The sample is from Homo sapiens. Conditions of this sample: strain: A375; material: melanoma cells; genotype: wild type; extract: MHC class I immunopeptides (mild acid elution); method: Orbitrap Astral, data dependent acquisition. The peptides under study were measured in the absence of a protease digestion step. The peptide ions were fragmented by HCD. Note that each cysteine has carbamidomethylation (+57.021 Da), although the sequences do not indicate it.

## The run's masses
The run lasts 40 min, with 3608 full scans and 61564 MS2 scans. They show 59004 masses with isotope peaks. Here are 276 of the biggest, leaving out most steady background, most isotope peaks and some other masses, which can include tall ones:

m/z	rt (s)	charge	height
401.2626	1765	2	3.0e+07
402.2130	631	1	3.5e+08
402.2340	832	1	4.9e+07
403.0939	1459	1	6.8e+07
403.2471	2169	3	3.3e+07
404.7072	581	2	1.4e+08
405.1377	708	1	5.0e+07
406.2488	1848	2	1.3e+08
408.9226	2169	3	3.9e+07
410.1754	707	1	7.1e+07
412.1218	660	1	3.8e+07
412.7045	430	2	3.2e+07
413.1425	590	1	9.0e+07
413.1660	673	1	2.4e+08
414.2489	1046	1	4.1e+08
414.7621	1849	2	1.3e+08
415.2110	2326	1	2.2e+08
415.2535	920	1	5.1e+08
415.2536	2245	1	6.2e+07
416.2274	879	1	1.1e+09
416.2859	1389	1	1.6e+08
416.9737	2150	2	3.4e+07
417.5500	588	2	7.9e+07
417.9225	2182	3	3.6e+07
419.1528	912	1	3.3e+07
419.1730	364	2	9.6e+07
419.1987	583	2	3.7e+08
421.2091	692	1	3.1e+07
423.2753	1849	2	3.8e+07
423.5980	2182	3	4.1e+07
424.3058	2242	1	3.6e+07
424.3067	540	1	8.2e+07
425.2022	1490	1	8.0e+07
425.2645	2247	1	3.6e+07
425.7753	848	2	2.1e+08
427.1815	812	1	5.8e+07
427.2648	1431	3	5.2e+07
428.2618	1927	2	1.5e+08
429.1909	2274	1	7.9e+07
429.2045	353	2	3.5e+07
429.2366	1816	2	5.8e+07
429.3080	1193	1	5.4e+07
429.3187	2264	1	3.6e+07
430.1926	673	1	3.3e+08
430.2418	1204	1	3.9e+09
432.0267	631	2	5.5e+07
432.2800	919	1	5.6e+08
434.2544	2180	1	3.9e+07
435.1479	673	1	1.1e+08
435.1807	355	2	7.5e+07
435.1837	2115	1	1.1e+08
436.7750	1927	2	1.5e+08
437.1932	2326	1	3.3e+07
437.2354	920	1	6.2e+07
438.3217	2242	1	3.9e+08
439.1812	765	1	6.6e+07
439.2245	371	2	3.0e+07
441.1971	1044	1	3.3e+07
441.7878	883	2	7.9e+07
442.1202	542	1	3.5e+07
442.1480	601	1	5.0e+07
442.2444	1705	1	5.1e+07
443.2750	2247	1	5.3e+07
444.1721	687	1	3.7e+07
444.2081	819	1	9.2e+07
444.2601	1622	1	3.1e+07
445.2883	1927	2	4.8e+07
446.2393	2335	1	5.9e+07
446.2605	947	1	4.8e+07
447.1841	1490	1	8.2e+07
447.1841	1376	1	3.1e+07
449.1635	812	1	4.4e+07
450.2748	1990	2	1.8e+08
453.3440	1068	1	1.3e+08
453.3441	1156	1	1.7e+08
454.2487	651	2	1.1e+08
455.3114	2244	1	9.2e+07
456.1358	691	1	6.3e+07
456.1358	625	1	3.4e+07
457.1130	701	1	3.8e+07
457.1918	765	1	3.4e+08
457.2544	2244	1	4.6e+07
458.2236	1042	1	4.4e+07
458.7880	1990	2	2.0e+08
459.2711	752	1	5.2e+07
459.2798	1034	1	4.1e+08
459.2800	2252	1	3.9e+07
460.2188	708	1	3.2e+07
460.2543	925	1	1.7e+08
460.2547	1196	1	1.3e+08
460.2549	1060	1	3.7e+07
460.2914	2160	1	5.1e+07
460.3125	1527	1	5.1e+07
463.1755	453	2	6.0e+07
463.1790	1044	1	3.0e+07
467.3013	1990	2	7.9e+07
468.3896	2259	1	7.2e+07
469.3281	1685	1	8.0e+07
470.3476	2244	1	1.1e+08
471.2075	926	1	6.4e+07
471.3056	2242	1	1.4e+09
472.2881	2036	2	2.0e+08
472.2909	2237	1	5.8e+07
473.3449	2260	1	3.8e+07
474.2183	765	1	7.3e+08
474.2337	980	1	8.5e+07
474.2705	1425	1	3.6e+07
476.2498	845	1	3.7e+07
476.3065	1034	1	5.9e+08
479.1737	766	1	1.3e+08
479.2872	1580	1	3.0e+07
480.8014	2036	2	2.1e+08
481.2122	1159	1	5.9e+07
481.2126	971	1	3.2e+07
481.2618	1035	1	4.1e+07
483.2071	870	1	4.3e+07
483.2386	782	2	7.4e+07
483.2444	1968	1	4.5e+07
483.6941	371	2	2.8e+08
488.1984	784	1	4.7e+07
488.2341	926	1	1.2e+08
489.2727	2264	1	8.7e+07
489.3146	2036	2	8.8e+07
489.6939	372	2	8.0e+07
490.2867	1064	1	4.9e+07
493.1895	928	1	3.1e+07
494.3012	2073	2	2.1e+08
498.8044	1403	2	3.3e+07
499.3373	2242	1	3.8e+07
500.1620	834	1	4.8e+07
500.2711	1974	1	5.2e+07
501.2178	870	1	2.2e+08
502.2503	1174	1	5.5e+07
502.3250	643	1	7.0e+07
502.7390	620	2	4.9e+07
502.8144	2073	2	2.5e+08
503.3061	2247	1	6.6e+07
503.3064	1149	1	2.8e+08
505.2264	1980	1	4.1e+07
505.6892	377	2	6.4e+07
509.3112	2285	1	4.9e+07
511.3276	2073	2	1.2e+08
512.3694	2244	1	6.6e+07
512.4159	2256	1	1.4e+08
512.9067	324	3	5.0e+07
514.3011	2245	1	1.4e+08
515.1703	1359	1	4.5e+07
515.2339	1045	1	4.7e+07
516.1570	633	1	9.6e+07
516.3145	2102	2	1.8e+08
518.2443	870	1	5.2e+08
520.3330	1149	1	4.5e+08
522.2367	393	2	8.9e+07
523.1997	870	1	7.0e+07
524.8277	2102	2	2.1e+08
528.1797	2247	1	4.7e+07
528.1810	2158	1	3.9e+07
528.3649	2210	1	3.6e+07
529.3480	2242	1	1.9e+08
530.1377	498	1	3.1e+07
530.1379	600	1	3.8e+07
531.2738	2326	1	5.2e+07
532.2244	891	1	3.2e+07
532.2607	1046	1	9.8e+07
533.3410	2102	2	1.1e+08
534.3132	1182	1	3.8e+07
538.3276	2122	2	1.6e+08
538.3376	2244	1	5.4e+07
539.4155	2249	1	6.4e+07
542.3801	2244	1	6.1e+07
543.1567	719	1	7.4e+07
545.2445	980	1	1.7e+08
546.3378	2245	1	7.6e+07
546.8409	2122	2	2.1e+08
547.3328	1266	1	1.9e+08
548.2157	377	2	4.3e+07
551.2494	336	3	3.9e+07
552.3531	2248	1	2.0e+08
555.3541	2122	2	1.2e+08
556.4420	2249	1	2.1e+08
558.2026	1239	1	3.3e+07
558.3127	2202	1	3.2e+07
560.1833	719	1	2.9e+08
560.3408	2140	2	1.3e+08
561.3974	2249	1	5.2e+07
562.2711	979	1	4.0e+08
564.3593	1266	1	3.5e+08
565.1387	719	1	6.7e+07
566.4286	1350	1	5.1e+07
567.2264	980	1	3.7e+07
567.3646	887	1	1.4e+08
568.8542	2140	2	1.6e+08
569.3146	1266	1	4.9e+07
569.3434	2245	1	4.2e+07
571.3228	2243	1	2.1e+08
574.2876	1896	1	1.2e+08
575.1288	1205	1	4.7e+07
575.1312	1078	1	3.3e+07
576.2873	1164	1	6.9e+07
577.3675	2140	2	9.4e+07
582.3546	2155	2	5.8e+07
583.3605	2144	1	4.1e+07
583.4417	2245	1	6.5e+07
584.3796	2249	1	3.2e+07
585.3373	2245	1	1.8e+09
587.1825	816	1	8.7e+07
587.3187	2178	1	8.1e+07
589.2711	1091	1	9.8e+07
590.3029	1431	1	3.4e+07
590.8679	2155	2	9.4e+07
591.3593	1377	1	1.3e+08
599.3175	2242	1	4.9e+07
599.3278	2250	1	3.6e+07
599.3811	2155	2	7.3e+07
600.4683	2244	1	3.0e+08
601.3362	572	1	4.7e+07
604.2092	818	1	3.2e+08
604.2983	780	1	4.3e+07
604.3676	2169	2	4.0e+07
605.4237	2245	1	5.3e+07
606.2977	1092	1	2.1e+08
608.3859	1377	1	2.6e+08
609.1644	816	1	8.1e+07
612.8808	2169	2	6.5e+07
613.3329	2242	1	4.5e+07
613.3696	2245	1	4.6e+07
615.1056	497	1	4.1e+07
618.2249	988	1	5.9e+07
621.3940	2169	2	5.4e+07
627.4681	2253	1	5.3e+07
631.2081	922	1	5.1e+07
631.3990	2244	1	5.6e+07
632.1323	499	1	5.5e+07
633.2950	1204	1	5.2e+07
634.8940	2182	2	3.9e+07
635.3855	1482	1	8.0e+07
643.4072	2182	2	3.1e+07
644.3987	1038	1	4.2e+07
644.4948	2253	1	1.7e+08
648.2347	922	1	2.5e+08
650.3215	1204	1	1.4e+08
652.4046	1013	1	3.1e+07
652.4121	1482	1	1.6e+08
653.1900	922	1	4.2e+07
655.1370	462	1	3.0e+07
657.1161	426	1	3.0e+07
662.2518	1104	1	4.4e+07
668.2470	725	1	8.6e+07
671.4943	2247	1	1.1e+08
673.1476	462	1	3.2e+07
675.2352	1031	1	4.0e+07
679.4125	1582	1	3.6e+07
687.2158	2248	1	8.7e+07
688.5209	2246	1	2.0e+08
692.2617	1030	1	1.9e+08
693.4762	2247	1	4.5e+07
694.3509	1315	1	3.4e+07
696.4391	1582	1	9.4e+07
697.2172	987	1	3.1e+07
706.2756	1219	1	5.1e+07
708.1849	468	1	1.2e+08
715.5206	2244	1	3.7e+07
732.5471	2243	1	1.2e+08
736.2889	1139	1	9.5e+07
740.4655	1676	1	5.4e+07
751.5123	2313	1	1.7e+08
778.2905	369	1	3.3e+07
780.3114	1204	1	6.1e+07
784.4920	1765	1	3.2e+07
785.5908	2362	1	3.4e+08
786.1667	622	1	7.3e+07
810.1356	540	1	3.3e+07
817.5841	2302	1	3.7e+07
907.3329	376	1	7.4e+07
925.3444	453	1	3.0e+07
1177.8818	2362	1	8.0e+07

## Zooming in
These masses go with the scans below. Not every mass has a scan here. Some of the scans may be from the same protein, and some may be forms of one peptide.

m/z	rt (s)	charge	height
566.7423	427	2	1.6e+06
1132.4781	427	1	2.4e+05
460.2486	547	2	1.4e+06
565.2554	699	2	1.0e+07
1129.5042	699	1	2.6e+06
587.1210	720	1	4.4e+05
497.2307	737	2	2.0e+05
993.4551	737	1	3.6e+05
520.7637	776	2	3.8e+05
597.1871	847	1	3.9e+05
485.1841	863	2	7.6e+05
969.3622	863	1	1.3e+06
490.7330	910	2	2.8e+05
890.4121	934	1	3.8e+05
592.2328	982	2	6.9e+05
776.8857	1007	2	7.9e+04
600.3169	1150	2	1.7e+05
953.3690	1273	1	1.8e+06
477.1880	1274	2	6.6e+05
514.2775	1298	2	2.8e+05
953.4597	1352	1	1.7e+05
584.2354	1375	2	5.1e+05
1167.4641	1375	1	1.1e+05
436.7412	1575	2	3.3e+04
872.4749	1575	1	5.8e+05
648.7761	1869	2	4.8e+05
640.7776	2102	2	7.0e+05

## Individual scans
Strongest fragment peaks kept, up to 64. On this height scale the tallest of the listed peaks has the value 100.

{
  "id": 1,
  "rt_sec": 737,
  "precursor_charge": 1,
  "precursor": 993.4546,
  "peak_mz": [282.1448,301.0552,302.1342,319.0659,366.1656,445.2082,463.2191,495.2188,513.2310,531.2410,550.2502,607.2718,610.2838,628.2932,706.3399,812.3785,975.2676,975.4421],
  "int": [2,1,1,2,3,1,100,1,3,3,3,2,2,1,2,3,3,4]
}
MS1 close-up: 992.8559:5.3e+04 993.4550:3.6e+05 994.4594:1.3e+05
Interpreted peaks:
463.2191: y4
975.4421: p-H2O
550.2502: y5
513.2310: b6-H2O
812.3785: b9
531.2410: b6
366.1656: y3
282.1448: internal SPP
610.2838: b7-H2O
706.3399: y7
607.2718: y6
445.2082: y4-H2O
628.2932: b7
Best candidate: ASEVGSPPSY 0.99

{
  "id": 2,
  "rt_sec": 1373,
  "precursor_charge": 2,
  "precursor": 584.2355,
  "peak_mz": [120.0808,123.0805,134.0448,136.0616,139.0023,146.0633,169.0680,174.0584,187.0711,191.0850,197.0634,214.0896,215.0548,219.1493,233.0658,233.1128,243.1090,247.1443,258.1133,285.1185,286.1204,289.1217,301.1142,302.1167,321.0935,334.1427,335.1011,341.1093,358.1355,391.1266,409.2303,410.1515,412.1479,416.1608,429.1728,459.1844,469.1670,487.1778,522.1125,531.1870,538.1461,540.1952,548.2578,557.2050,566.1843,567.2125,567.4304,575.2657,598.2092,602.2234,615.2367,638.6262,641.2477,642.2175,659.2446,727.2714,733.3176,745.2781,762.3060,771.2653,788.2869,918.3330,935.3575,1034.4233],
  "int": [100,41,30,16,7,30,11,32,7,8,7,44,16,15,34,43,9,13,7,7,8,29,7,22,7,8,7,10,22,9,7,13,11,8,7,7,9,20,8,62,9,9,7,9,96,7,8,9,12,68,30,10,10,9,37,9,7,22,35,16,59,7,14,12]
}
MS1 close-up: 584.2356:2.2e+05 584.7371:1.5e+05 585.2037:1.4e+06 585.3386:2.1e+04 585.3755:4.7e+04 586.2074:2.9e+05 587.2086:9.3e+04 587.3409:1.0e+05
Interpreted peaks:
120.0808: F immonium
602.2234: b5
531.1870: b4
788.2869: b7
233.1128: y2
659.2446: b6
174.0584: b1
146.0633: a1
134.0448: y1
302.1167: b2
358.1355: internal QND
771.2653: b7-NH3
219.1493: internal FV-CO
935.3575: b8
247.1443: internal FV
1034.4233: b9
243.1090: internal QN
642.2175: b6-NH3
416.1608: b3
301.1142: internal NDA
918.3330: b8-NH3
187.0711: internal DA
429.1728: internal QNDA
Best candidate: (ac)-MQNDAGEFVD 0.99

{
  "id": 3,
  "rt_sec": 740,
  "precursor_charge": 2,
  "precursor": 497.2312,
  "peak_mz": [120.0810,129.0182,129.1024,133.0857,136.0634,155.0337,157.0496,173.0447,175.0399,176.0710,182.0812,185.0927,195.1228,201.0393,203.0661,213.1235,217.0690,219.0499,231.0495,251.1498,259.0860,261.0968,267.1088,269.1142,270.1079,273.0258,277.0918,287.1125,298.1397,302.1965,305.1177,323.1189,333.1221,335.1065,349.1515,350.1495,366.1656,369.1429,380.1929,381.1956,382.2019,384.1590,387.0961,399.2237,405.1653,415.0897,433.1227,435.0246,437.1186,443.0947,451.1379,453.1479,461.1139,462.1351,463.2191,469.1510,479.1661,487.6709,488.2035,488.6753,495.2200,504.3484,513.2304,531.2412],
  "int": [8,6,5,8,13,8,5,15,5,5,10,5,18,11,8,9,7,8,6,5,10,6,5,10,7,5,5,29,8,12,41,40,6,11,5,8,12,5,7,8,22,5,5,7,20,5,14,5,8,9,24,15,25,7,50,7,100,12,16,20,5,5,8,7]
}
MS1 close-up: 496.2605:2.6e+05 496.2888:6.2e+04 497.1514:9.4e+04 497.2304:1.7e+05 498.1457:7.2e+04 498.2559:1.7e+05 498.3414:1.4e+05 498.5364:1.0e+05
Same neutral mass as scan 1, in a different charge state and at about the same time. Shared peaks include scan 1's b6, y3 and y4.
Interpreted peaks:
463.2191: y4
366.1656: y3
269.1142: y2
182.0812: y1
513.2304: b6-H2O
270.1079: b3-H2O
531.2412: b6
Best candidate: ASEVGSPPSY 0.90

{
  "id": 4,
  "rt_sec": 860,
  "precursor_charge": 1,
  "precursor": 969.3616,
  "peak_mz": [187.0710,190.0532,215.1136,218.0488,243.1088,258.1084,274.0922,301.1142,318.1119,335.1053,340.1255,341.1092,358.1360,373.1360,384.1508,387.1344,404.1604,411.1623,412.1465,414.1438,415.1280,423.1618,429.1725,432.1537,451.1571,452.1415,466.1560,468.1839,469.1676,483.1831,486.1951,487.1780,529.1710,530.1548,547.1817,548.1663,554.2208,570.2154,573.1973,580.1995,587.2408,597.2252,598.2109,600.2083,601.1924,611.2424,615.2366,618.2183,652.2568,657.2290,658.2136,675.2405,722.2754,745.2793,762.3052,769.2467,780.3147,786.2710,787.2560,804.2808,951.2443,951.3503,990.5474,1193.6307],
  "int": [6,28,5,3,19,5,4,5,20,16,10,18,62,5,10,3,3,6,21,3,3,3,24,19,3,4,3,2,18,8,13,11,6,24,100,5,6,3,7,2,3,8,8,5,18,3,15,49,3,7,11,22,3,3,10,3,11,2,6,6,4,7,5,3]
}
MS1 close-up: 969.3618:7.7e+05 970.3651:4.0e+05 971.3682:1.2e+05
Interpreted peaks:
547.1817: b4
358.1360: internal QND
618.2183: b5
190.0532: b1
530.1548: b4-NH3
429.1725: internal QNDA
675.2405: b6
318.1119: b2
243.1088: internal QN
432.1537: b3
601.1924: b5-NH3
780.3147: y7
658.2136: b6-NH3
762.3052: y7-H2O
483.1831: b4-CH4SO
951.3503: p-H2O
657.2290: b6-H2O
554.2208: b5-CH4SO
529.1710: b4-H2O
787.2560: b7-NH3
804.2808: b7
187.0710: internal DA
600.2083: b5-H2O
215.1136: internal QN-CO
301.1142: internal NDA
258.1084: internal AGE
373.1360: internal DAGE
404.1604: a3
611.2424: b6-CH4SO
652.2568: y6
786.2710: b7-H2O
Best candidate: (ac)-M(ox)QNDAGEF 0.99

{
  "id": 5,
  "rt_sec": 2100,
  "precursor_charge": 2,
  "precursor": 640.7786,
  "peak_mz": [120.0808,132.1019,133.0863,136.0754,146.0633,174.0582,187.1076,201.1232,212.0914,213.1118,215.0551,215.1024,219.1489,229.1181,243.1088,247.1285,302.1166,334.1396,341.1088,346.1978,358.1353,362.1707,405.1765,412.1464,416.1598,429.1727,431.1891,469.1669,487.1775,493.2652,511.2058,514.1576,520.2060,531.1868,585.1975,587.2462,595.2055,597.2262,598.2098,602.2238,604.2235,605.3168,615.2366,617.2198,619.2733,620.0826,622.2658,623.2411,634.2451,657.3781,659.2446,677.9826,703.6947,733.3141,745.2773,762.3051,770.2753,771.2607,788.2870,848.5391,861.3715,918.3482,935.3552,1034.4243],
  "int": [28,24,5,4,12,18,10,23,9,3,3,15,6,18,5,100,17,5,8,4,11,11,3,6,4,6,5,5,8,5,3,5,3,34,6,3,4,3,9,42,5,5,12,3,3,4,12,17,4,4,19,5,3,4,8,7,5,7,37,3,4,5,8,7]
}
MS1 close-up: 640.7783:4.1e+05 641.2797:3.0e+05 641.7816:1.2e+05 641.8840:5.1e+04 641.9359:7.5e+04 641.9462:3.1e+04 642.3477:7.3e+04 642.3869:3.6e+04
Compared with scan 2, this peptide measures about 113.09 Da heavier. Shared peaks include scan 2's b2, b3, b4, b5, b6, b7, b8 and b9. Shifted by that mass: scan 2's y1 to 247.1285 (y2 here), y2 to 346.1978 (y3 here).
Interpreted peaks:
247.1285: y2
602.2238: b5
788.2870: b7
531.1868: b4
120.0808: F immonium
132.1019: y1
659.2446: b6
174.0582: b1
229.1181: y2-H2O
302.1166: b2
215.1024: internal VD
146.0633: a1
362.1707: internal FVD
358.1353: internal QND
187.1076: internal VD-CO
935.3552: b8
771.2607: b7-NH3
1034.4243: b9
429.1727: internal QNDA
585.1975: b5-NH3
243.1088: internal QN
334.1396: internal GEF
770.2753: b7-H2O
514.1576: b4-NH3
493.2652: y4
346.1978: y3
416.1598: b3
405.1765: internal AGEF
Best candidate: (ac)-MQNDAGEFVDL 0.99

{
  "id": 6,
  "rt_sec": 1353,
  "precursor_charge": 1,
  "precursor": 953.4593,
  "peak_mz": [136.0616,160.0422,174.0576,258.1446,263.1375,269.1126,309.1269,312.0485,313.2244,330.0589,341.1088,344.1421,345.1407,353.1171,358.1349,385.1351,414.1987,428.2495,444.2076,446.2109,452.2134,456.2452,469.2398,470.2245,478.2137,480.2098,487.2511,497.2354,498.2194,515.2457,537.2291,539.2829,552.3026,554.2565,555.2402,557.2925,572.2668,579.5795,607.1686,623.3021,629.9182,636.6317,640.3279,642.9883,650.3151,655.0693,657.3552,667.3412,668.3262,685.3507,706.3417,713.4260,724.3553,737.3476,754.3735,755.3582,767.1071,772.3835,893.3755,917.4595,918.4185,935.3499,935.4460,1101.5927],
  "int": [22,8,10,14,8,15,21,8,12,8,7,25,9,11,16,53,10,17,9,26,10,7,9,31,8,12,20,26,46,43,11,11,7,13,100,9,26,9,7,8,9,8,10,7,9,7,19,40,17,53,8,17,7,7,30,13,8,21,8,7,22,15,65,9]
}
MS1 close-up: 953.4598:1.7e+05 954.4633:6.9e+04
Interpreted peaks:
555.2402: b6-NH3
935.4460: p-H2O
385.1351: b4-NH3
685.3507: b7
498.2194: b5-NH3
515.2457: b5
667.3412: b7-H2O
754.3735: b8-H2O
497.2354: b5-H2O
572.2668: b6
772.3835: b8
487.2511: a5
657.3552: a7
668.3262: b7-NH3
269.1126: y2
258.1446: internal GLS
755.3582: b8-NH3
554.2565: b6-H2O
345.1407: b3
706.3417: y7-H2O
552.3026: y5
724.3553: y7
Best candidate: QTDGLGLSY 0.99

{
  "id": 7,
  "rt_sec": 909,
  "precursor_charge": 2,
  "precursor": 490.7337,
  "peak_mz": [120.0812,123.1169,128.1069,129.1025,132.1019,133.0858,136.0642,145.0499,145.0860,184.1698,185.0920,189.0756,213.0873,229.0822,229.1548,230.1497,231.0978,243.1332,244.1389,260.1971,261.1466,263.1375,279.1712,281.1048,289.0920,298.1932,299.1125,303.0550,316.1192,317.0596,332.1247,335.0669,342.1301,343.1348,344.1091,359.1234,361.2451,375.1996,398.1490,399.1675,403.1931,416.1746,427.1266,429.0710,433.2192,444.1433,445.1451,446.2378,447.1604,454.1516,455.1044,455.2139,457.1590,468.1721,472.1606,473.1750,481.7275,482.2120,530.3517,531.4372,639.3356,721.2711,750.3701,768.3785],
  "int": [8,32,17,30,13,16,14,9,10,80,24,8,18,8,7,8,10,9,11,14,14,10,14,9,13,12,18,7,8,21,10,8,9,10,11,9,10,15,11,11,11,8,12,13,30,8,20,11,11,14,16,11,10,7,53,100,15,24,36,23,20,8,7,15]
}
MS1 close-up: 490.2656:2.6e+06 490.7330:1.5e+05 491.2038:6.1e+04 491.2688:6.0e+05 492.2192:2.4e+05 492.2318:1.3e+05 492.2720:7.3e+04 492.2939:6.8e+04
Interpreted peaks:
433.2192: y7 2+
185.0920: a2
639.3356: y5
213.0873: b2
768.3785: y6
481.7275: p-H2O 2+
260.1971: y2
132.1019: y1
457.1590: b4
361.2451: y3
342.1301: b3
721.2711: b6
750.3701: y6-H2O
Best candidate: DPEDYTKL 0.99

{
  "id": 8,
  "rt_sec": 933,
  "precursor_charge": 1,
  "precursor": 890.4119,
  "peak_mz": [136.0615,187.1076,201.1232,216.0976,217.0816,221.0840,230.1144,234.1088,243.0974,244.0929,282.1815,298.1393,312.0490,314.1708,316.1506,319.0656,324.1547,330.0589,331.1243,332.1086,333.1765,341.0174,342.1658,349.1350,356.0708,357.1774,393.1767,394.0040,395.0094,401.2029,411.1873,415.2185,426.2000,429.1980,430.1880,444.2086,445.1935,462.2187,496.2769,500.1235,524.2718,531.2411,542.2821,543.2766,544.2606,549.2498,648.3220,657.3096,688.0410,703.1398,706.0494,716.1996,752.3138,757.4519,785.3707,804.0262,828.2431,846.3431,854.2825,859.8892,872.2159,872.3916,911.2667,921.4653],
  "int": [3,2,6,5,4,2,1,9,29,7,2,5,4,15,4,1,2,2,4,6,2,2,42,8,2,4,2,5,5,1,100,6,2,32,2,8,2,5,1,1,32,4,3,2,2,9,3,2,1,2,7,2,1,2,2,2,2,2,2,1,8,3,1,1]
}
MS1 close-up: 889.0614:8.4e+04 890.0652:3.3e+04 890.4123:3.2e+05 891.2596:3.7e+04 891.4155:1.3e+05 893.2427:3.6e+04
Interpreted peaks:
411.1873: b4-H2O
342.1658: b3
429.1980: b4
524.2718: b5-H2O
243.0974: b2
314.1708: a3
549.2498: y5
234.1088: y2
444.2086: y4-H2O
349.1350: y3
244.0929: internal DQ
415.2185: internal VSID
201.1232: internal SI
462.2187: y4
298.1393: internal EVS-H2O
216.0976: y2-H2O
531.2411: y5-H2O
316.1506: internal EVS
331.1243: y3-H2O
357.1774: internal IDQ
648.3220: y6
872.3916: p-H2O
542.2821: b5
187.1076: internal VS
445.1935: y4-NH3
657.3096: b6
785.3707: b7
401.2029: a4
Best candidate: (ac)-AEVSIDQS 0.99

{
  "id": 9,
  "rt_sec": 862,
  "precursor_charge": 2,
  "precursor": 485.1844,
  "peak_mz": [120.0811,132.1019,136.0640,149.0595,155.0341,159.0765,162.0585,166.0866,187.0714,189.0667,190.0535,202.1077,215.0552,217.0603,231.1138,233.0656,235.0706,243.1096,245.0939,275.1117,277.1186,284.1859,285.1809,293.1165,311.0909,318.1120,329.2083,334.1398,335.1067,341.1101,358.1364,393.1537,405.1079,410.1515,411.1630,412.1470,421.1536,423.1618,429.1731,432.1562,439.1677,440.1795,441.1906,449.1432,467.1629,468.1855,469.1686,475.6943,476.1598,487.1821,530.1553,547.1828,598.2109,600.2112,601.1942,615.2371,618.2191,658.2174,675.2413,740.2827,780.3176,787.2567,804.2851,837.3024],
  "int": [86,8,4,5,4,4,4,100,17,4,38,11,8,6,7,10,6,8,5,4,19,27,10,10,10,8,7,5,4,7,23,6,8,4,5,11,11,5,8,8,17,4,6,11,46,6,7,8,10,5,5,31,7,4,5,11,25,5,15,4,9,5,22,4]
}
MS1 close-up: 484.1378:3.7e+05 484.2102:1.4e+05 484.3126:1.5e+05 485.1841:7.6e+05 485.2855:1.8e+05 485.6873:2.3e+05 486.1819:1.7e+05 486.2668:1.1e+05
Same neutral mass as scan 4, at another charge and at about the same time. Shared peaks include that scan's b1, b2, b3, b4, b5, b6, b7 and y7.
Interpreted peaks:
166.0866: y1
120.0811: F immonium
190.0535: b1
547.1828: b4
618.2191: b5
358.1364: internal QND
804.2851: b7
277.1186: y2-H2O
187.0714: internal DA
675.2413: b6
780.3176: y7
429.1731: internal QNDA
243.1096: internal QN
318.1120: b2
432.1562: b3
334.1398: y3-H2O
530.1553: b4-NH3
601.1942: b5-NH3
787.2567: b7-NH3
658.2174: b6-NH3
740.2827: b7-CH4SO
162.0585: a1
159.0765: internal DA-CO
600.2112: b5-H2O
Best candidate: (ac)-M(ox)QNDAGEF 0.99

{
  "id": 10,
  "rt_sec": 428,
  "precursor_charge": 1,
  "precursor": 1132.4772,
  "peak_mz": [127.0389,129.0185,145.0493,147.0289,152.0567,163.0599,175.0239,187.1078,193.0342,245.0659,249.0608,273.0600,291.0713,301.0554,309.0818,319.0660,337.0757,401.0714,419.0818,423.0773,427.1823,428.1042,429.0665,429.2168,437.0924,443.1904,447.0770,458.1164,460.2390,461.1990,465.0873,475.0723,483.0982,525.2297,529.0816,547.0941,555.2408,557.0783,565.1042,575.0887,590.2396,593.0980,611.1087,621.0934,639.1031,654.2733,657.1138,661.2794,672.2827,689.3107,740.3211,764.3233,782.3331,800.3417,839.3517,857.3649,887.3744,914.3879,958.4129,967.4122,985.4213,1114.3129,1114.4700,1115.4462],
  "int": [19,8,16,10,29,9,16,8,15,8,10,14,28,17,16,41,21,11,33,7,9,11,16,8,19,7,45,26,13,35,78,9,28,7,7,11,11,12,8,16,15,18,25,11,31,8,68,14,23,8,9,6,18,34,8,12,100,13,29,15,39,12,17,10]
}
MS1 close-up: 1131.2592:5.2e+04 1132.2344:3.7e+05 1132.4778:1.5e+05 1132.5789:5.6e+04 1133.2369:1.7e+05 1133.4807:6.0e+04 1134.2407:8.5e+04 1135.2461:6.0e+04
Interpreted peaks:
887.3744: y9
985.4213: b11
461.1990: y5
800.3417: b8
958.4129: y10
672.2827: b7
782.3331: b8-H2O
1114.4700: p-H2O
590.2396: y6
967.4122: b11-H2O
661.2794: y7
914.3879: b10
857.3649: b9
555.2408: internal PEAEQ
1115.4462: p-NH3
427.1823: internal PEAE
839.3517: b9-H2O
654.2733: b7-H2O
525.2297: b6-H2O
Best candidate: SSAPEAEQGGAE 0.99

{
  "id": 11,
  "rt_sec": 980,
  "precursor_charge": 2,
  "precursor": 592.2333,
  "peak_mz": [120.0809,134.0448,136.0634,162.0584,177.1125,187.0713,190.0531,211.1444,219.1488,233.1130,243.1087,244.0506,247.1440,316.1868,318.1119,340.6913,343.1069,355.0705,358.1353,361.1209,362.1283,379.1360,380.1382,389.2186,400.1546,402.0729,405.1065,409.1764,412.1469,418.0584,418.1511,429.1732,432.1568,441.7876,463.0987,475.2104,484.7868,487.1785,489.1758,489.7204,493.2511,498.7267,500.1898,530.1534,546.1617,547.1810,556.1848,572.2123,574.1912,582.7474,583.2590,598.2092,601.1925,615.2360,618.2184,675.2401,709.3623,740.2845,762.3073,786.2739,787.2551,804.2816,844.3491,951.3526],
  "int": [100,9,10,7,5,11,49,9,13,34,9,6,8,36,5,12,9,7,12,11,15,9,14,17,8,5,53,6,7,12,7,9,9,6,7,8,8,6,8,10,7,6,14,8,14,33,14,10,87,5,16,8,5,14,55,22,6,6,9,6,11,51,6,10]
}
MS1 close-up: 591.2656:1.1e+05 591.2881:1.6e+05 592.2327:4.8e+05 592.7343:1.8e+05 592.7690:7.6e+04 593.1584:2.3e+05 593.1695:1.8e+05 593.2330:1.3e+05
Compared with scan 2, this peptide measures about 16.00 Da heavier. Recurring here: that scan's y1 and y2. Moved by the same mass: that scan's b1 to 190.0531, b2 to 318.1119, b3 to 432.1568, b4 to 547.1810, b5 to 618.2184.
Interpreted peaks:
120.0809: F immonium
618.2184: b5
804.2816: b7
190.0531: b1
233.1130: y2
547.1810: b4
675.2401: b6
219.1488: internal FV-CO
358.1353: internal QND
787.2551: b7-NH3
187.0713: internal DA
951.3526: b8
134.0448: y1
243.1087: internal QN
432.1568: b3
429.1732: internal QNDA
530.1534: b4-NH3
247.1440: internal FV
162.0584: a1
786.2739: b7-H2O
740.2845: b7-CH4SO
601.1925: b5-NH3
318.1119: b2
Best candidate: (ac)-M(ox)QNDAGEFVD 0.99

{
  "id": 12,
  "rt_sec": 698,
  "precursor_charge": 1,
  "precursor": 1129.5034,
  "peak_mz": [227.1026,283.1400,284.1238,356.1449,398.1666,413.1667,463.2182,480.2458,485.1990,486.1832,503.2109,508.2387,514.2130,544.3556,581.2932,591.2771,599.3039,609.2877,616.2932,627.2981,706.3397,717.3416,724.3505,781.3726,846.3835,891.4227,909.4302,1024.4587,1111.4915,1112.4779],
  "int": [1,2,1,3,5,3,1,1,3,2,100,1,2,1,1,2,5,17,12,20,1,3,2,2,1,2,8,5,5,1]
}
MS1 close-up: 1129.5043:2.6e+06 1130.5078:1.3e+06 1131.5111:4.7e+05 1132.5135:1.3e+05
Interpreted peaks:
503.2109: y5
627.2981: b6
609.2877: b6-H2O
616.2932: y6
909.4302: b9
1024.4587: b10
398.1666: internal PGQD
1111.4915: p-H2O
599.3039: a6
485.1990: y5-H2O
413.1667: b4
356.1449: internal PEE
717.3416: y7
724.3505: b7
891.4227: b9-H2O
486.1832: y5-NH3
283.1400: internal PGQ
514.2130: b5
781.3726: b8
846.3835: y8
1112.4779: p-NH3
227.1026: internal PE
706.3397: b7-H2O
284.1238: b3
Best candidate: GPEETLPGQDS 0.99

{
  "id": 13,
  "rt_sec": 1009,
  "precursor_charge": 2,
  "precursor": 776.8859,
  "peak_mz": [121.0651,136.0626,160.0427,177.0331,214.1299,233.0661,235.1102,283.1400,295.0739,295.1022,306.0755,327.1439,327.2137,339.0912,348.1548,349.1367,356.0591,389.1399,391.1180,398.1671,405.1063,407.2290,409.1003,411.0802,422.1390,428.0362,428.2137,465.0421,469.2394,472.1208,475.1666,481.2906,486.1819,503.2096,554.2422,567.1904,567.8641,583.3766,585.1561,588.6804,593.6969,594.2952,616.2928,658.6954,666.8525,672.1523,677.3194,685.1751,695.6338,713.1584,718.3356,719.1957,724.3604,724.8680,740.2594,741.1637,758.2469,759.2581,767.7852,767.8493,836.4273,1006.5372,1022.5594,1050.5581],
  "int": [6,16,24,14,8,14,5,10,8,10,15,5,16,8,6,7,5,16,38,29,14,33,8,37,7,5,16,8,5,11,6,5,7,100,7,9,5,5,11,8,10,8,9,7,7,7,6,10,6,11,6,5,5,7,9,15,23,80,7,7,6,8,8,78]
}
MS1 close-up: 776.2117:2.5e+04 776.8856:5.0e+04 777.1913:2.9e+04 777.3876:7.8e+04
Relative to scan 12, the neutral mass is about 423.26 Da heavier. Shared peaks include scan 12's y5 and y6. Shifted by that mass: scan 12's b4 to 836.4273 (b8 here), b6 to 1050.5581 (b10 here).
Interpreted peaks:
503.2096: y5
1050.5581: b10
398.1671: internal PGQD
327.2137: b3
283.1400: internal PGQ
616.2928: y6
214.1299: b2
1022.5594: a10
724.8680: b14 2+ M+1
486.1819: y5-NH3
349.1367: y3
666.8525: b13 2+
836.4273: b8
481.2906: b5
724.3604: b14 2+
469.2394: b9 2+
Best candidate: GRLPGPEETLPGQDS 0.99

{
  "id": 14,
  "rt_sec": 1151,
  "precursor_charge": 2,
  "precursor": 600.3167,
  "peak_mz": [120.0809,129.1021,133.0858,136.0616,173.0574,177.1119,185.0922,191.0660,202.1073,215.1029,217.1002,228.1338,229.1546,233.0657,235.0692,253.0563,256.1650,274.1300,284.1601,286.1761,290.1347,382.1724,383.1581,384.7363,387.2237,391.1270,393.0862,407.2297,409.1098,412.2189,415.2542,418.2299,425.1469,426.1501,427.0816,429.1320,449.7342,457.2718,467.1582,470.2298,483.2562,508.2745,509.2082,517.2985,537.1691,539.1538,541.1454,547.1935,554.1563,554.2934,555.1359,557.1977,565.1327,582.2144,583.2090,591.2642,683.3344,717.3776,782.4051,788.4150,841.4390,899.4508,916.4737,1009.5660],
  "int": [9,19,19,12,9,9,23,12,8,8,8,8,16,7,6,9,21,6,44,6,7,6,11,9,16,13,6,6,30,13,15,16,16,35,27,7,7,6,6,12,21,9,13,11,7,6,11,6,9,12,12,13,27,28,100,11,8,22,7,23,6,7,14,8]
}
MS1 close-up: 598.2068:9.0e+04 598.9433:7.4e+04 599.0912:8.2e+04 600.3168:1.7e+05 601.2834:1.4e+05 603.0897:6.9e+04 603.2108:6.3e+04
Interpreted peaks:
284.1601: b3
788.4150: y8
185.0922: b2
717.3776: y7
483.2562: b5
256.1650: a3
418.2299: y4
916.4737: y9
412.2189: b4
191.0660: y2
554.2934: b6
517.2985: y5
173.0574: y2-H2O
508.2745: y10 2+
683.3344: b7
1009.5660: b10
899.4508: y9-NH3
290.1347: y3
449.7342: y9-H2O 2+
782.4051: b8
Best candidate: (ac)-AAVQAAEVKVDG 0.99

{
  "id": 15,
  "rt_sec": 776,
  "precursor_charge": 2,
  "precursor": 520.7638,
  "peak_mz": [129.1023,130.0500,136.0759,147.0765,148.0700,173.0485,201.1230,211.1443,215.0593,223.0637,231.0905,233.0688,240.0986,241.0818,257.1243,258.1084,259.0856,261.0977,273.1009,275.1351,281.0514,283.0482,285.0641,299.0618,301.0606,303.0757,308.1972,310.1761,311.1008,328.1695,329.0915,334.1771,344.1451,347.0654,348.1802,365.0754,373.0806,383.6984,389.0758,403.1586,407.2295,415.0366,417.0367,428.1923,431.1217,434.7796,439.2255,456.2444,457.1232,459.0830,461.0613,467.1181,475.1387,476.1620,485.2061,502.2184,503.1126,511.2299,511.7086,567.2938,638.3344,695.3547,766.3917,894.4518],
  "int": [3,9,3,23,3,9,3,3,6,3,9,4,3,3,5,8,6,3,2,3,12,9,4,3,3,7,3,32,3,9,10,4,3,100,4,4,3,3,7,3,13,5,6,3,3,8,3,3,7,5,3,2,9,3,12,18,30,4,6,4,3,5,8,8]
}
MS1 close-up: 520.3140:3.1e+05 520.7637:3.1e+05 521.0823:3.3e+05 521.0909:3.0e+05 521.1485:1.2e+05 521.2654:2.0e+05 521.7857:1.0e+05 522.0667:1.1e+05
Interpreted peaks:
147.0765: y1
328.1695: b3
130.0500: y1-NH3
766.3917: b9
894.4518: b10
258.1084: y2-NH3
257.1243: y2-H2O
695.3547: b8
567.2938: b6
638.3344: b7
275.1351: y2
Best candidate: MPVPAAAGAQQ 0.99

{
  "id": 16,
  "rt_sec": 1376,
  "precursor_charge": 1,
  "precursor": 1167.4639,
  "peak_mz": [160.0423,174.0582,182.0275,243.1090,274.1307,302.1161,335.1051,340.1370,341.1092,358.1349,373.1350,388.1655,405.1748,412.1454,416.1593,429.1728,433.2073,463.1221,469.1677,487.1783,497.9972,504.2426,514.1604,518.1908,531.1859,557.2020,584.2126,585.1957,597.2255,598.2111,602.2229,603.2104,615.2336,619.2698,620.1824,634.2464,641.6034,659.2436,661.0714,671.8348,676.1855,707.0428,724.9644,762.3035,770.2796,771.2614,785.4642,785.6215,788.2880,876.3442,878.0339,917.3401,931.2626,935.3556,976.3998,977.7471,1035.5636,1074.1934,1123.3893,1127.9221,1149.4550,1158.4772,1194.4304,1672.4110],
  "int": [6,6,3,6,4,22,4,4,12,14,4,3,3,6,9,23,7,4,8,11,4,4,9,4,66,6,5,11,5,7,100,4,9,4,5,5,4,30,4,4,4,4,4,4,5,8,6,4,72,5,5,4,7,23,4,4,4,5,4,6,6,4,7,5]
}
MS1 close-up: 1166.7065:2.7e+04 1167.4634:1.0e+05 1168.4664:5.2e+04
The same neutral mass as scan 2, in a different charge state and at about the same time. Shared peaks include that scan's b1, b2, b3, b4, b5, b6, b7 and b8.
Interpreted peaks:
602.2229: b5
788.2880: b7
531.1859: b4
659.2436: b6
935.3556: b8
429.1728: internal QNDA
302.1161: b2
358.1349: internal QND
585.1957: b5-NH3
416.1593: b3
771.2614: b7-NH3
433.2073: internal GEFV
1149.4550: p-H2O
243.1090: internal QN
174.0582: b1
584.2126: b5-H2O
770.2796: b7-H2O
917.3401: b8-H2O
373.1350: internal DAGE
976.3998: y9-H2O
619.2698: y6-H2O
405.1748: internal AGEF
388.1655: a3
Best candidate: (ac)-MQNDAGEFVD 0.99

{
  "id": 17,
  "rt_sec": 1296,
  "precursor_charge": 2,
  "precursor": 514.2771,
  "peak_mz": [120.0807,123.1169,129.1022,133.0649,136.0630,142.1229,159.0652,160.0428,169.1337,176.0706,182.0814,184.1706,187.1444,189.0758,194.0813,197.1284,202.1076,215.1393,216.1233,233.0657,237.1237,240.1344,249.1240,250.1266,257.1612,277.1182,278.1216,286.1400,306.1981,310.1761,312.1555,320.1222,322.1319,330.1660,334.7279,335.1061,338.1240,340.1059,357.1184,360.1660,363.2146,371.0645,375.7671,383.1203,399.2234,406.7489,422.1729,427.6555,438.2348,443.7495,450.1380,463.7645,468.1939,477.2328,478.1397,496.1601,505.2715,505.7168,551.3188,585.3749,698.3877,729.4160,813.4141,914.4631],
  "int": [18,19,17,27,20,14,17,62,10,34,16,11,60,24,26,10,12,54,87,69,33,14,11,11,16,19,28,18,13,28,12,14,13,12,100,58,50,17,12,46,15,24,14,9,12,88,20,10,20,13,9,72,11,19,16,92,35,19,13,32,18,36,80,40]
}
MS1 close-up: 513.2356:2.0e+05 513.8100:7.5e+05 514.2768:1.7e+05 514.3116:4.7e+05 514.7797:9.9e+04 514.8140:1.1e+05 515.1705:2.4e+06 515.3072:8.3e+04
Interpreted peaks:
813.4141: y6
187.1444: a2
215.1393: b2
914.4631: y7
505.2715: p-H2O 2+
310.1761: y2
438.2348: y3
477.2328: b4
120.0807: F immonium
698.3877: y5
182.0814: y1
551.3188: y4
330.1660: b3
312.1555: b3-H2O
197.1284: b2-H2O
Best candidate: LTDFIQKY 0.99

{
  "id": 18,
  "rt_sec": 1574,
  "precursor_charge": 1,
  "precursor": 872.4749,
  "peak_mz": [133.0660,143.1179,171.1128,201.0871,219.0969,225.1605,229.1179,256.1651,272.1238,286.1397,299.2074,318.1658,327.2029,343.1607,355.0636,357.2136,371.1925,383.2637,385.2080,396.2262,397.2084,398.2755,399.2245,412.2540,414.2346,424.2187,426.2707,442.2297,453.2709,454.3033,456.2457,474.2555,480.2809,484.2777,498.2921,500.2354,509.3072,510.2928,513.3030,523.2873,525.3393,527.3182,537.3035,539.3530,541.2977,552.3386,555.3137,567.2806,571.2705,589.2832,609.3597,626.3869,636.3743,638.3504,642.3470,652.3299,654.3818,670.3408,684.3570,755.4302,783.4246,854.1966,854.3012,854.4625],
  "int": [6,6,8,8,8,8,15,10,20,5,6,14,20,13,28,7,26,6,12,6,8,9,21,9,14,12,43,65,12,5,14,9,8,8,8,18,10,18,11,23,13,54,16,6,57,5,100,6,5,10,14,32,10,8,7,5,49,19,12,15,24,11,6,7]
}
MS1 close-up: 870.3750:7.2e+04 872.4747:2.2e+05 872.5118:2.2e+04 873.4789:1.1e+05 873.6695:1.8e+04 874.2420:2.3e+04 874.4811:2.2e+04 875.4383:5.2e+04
Interpreted peaks:
555.3137: b6
527.3182: a6
654.3818: b7
626.3869: a7
371.1925: internal DGVV
783.4246: b8
399.2245: b4
272.1238: internal DGV
537.3035: b6-H2O
755.4302: a8
456.2457: b5
318.1658: y3
385.2080: internal IDGV
684.3570: y7-H2O
636.3743: b7-H2O
256.1651: internal GVV
589.2832: y6
474.2555: y5
201.0871: y2-H2O
219.0969: y2
171.1128: b2
854.4625: p-H2O
143.1179: a2
571.2705: y6-H2O
286.1397: internal IDG
Best candidate: GLIDGVVEA 0.98

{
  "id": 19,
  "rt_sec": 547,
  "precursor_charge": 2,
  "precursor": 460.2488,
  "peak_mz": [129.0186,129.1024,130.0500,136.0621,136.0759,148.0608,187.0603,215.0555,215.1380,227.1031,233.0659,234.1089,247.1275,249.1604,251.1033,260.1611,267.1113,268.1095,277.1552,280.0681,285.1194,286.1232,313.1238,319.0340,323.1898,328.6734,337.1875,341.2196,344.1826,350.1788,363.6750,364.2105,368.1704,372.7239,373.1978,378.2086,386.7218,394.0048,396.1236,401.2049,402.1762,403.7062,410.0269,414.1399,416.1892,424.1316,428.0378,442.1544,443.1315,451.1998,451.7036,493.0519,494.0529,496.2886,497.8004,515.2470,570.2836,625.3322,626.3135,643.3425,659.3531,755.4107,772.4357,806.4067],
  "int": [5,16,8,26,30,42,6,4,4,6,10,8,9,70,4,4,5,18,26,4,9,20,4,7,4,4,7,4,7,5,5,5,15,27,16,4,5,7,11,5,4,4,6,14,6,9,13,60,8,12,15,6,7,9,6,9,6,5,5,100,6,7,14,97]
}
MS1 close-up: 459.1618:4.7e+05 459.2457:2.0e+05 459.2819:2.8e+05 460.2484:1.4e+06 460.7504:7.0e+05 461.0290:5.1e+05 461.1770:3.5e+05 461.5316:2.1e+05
Interpreted peaks:
643.3425: y6
806.4067: y7
249.1604: a2
148.0608: y1
136.0759: Y immonium
277.1552: b2
772.4357: b7
515.2470: y5
247.1275: y2
130.0500: y1-H2O
344.1826: y3
755.4107: b7-NH3
337.1875: b6 2+
386.7218: b7 2+
626.3135: y6-NH3
401.2049: y4
625.3322: y6-H2O
378.2086: b7-NH3 2+
328.6734: b6-NH3 2+
403.7062: y7 2+
Best candidate: IYKNGPVE 0.99

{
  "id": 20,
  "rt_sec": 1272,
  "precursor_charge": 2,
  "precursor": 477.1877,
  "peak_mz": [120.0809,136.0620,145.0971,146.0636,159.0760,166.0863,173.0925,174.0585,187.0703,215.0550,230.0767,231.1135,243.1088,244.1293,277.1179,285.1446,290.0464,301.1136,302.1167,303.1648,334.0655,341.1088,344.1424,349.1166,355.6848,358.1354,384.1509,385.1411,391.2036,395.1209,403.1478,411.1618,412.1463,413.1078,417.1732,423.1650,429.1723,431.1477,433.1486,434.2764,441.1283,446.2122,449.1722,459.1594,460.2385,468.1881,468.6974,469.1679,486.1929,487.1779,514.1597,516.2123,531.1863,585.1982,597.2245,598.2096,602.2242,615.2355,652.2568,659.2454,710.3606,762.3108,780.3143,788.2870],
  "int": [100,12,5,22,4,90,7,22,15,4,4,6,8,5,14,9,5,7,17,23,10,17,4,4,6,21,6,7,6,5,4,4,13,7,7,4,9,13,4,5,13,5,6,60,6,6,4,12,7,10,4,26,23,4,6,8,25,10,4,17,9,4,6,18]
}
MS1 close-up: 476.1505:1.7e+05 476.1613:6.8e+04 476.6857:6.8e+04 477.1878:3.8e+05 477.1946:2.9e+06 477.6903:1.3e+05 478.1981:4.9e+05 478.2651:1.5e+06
Compared with scan 9, the neutral mass is about 15.99 Da lighter. The peaks in common include scan 9's y1 and y7. Shifted by that mass: that scan's b1 to 174.0585, b2 to 302.1167, b4 to 531.1863, b5 to 602.2242, b6 to 659.2454.
Interpreted peaks:
120.0809: F immonium
166.0863: y1
602.2242: b5
531.1863: b4
146.0636: a1
174.0585: b1
358.1354: internal QND
788.2870: b7
659.2454: b6
302.1167: b2
187.0703: internal DA
277.1179: y2-H2O
429.1723: internal QNDA
243.1088: internal QN
301.1136: internal NDA
780.3143: y7
514.1597: b4-NH3
230.0767: internal ND
762.3108: y7-H2O
159.0760: internal DA-CO
652.2568: y6
585.1982: b5-NH3
Best candidate: (ac)-MQNDAGEF 0.99

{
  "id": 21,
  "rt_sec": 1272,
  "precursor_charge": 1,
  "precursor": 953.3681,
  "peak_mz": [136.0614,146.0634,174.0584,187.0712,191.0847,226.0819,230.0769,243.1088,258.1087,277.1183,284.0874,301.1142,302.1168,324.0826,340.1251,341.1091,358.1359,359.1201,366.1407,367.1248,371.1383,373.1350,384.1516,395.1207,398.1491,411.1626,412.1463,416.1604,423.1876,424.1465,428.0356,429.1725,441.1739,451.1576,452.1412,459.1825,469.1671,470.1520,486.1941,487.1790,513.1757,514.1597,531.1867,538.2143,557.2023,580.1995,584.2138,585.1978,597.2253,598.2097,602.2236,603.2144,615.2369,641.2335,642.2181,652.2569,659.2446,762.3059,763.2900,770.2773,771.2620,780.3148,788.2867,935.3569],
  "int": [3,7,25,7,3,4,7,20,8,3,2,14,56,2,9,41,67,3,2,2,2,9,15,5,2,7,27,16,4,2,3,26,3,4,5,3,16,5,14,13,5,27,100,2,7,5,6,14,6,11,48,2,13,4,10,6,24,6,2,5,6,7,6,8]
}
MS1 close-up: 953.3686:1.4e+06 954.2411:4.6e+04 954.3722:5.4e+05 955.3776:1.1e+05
The same neutral mass as scan 20, at another charge and at about the same time. The peaks in common include that scan's b1, b2, b4, b5, b6, b7, y6 and y7.
Interpreted peaks:
531.1867: b4
358.1359: internal QND
302.1168: b2
602.2236: b5
514.1597: b4-NH3
429.1725: internal QNDA
174.0584: b1
659.2446: b6
243.1088: internal QN
416.1604: b3
301.1142: internal NDA
585.1978: b5-NH3
642.2181: b6-NH3
373.1350: internal DAGE
258.1087: internal AGE
935.3569: p-H2O
780.3148: y7
187.0712: internal DA
230.0769: internal ND
146.0634: a1
762.3059: y7-H2O
771.2620: b7-NH3
584.2138: b5-H2O
652.2569: y6
788.2867: b7
770.2773: b7-H2O
513.1757: b4-H2O
641.2335: b6-H2O
423.1876: y4
277.1183: y2-H2O
538.2143: y5
763.2900: y7-NH3
Best candidate: (ac)-MQNDAGEF 0.99

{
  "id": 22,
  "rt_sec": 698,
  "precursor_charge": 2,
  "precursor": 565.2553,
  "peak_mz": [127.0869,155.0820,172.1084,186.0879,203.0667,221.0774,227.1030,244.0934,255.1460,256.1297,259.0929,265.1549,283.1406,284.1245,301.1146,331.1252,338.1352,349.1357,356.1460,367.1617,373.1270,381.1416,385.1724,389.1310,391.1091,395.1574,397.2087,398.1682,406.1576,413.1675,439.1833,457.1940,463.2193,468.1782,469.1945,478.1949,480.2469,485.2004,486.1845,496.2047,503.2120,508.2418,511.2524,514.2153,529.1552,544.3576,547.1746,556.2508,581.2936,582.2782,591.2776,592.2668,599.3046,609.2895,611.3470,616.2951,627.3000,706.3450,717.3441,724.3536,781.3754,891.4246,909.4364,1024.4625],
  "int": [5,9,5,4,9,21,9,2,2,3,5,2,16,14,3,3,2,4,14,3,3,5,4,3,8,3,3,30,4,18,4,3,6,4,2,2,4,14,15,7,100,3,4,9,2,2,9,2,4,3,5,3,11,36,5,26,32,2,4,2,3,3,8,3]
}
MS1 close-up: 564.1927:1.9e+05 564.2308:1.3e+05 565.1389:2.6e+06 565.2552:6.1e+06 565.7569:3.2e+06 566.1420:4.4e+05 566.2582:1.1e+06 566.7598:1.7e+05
Same neutral mass as scan 12, in a different charge state and at about the same time. Recurring here: scan 12's b6, b7, b8, b9, b10, y5, y6 and y7.
Interpreted peaks:
503.2120: y5
609.2895: b6-H2O
627.3000: b6
398.1682: internal PGQD
616.2951: y6
221.0774: y2
413.1675: b4
283.1406: internal PGQ
486.1845: y5-NH3
356.1460: internal PEE
284.1245: b3
485.2004: y5-H2O
599.3046: a6
155.0820: b2
203.0667: y2-H2O
514.2153: b5
227.1030: internal PE
909.4364: b9
496.2047: b5-H2O
259.0929: internal EE
127.0869: a2
717.3441: y7
349.1357: y3
186.0879: internal GQ
406.1576: y4
385.1724: a4
891.4246: b9-H2O
395.1574: b4-H2O
457.1940: internal PEET
301.1146: internal GQD
331.1252: y3-H2O
256.1297: a3
389.1310: y4-NH3
1024.4625: b10
781.3754: b8
556.2508: p-H2O 2+
338.1352: internal PEE-H2O
244.0934: internal QD
724.3536: b7
706.3450: b7-H2O
Best candidate: GPEETLPGQDS 0.99

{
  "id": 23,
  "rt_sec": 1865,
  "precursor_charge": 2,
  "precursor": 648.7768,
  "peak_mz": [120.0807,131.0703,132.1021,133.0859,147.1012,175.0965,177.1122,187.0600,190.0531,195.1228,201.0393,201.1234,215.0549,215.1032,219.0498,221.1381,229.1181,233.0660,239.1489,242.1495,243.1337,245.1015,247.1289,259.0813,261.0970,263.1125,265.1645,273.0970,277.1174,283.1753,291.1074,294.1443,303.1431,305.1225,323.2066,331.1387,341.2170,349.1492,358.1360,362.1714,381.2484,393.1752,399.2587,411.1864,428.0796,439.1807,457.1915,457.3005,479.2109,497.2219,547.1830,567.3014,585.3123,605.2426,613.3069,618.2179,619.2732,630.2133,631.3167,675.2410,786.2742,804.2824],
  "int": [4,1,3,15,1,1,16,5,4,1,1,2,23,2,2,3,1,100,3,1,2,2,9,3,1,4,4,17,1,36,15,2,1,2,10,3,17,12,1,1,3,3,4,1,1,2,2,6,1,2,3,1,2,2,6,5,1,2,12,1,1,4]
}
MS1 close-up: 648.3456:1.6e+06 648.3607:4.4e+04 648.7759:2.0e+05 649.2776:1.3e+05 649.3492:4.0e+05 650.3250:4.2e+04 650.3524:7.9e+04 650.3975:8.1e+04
Compared with scan 5, this peptide measures about 16.00 Da heavier. Recurring here: scan 5's y1 and y2. Shifted by that mass: scan 5's b1 to 190.0531, b4 to 547.1830, b5 to 618.2179, b6 to 675.2410, b7 to 804.2824.
Interpreted peaks:
247.1289: y2
618.2179: b5
120.0807: F immonium
190.0531: b1
804.2824: b7
547.1830: b4
132.1021: y1
229.1181: y2-H2O
675.2410: b6
786.2742: b7-H2O
Best candidate: (ac)-M(ox)QNDAGEFVDL 0.90

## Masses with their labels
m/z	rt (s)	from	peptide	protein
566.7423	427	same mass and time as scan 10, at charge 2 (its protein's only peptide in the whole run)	SSAPEAEQGGAE	YBX1 (rests on one peptide)
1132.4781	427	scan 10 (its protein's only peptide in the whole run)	SSAPEAEQGGAE	YBX1 (rests on one peptide)
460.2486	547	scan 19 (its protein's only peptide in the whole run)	IYKNGPVE	CTSB (rests on one peptide)
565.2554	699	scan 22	GPEETLPGQDS	CLPB
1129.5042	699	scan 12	GPEETLPGQDS	CLPB
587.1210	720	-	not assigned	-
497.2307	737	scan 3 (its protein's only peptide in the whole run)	ASEVGSPPSY	LDLRAD3 (rests on one peptide)
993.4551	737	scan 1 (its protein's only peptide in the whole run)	ASEVGSPPSY	LDLRAD3 (rests on one peptide)
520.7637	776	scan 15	MPVPAAAGAQQ	CSNK2A1
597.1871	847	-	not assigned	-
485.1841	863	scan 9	(ac)-M(ox)QNDAGEF	RPS21
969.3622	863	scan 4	(ac)-M(ox)QNDAGEF	RPS21
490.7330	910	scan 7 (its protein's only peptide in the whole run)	DPEDYTKL	GFM1 (rests on one peptide)
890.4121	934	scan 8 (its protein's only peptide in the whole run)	(ac)-AEVSIDQS	CCDC50 (rests on one peptide)
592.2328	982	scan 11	(ac)-M(ox)QNDAGEFVD	RPS21
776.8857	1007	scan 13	GRLPGPEETLPGQDS	CLPB
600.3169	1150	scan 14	(ac)-AAVQAAEVKVDG	KARS1
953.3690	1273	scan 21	(ac)-MQNDAGEF	RPS21
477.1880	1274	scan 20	(ac)-MQNDAGEF	RPS21
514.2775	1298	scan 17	LTDFIQKY	KARS1
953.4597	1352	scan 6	QTDGLGLSY	GSN
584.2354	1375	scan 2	(ac)-MQNDAGEFVD	RPS21
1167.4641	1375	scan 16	(ac)-MQNDAGEFVD	RPS21
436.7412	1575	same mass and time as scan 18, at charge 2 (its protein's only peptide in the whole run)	GLIDGVVEA	HNRNPL (rests on one peptide)
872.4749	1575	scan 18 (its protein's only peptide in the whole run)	GLIDGVVEA	HNRNPL (rests on one peptide)
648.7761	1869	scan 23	(ac)-M(ox)QNDAGEFVDL	RPS21
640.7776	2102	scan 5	(ac)-MQNDAGEFVDL	RPS21

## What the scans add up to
- Scans 2, 4, 5, 9, 11, 16, 20, 21 and 23: 3 peptides of Small ribosomal subunit protein eS21 (RPS21, P63220). These scans cover residues 1-11 of its 83 residues.
- Scans 12, 13 and 22: 2 peptides of Mitochondrial disaggregase (CLPB, Q9H078). These scans cover residues 89-103 of its 707 residues.
- Scans 14 and 17: 2 peptides of Lysine--tRNA ligase (KARS1, Q15046). These scans cover residues 2-13 and 105-112 of its 597 residues.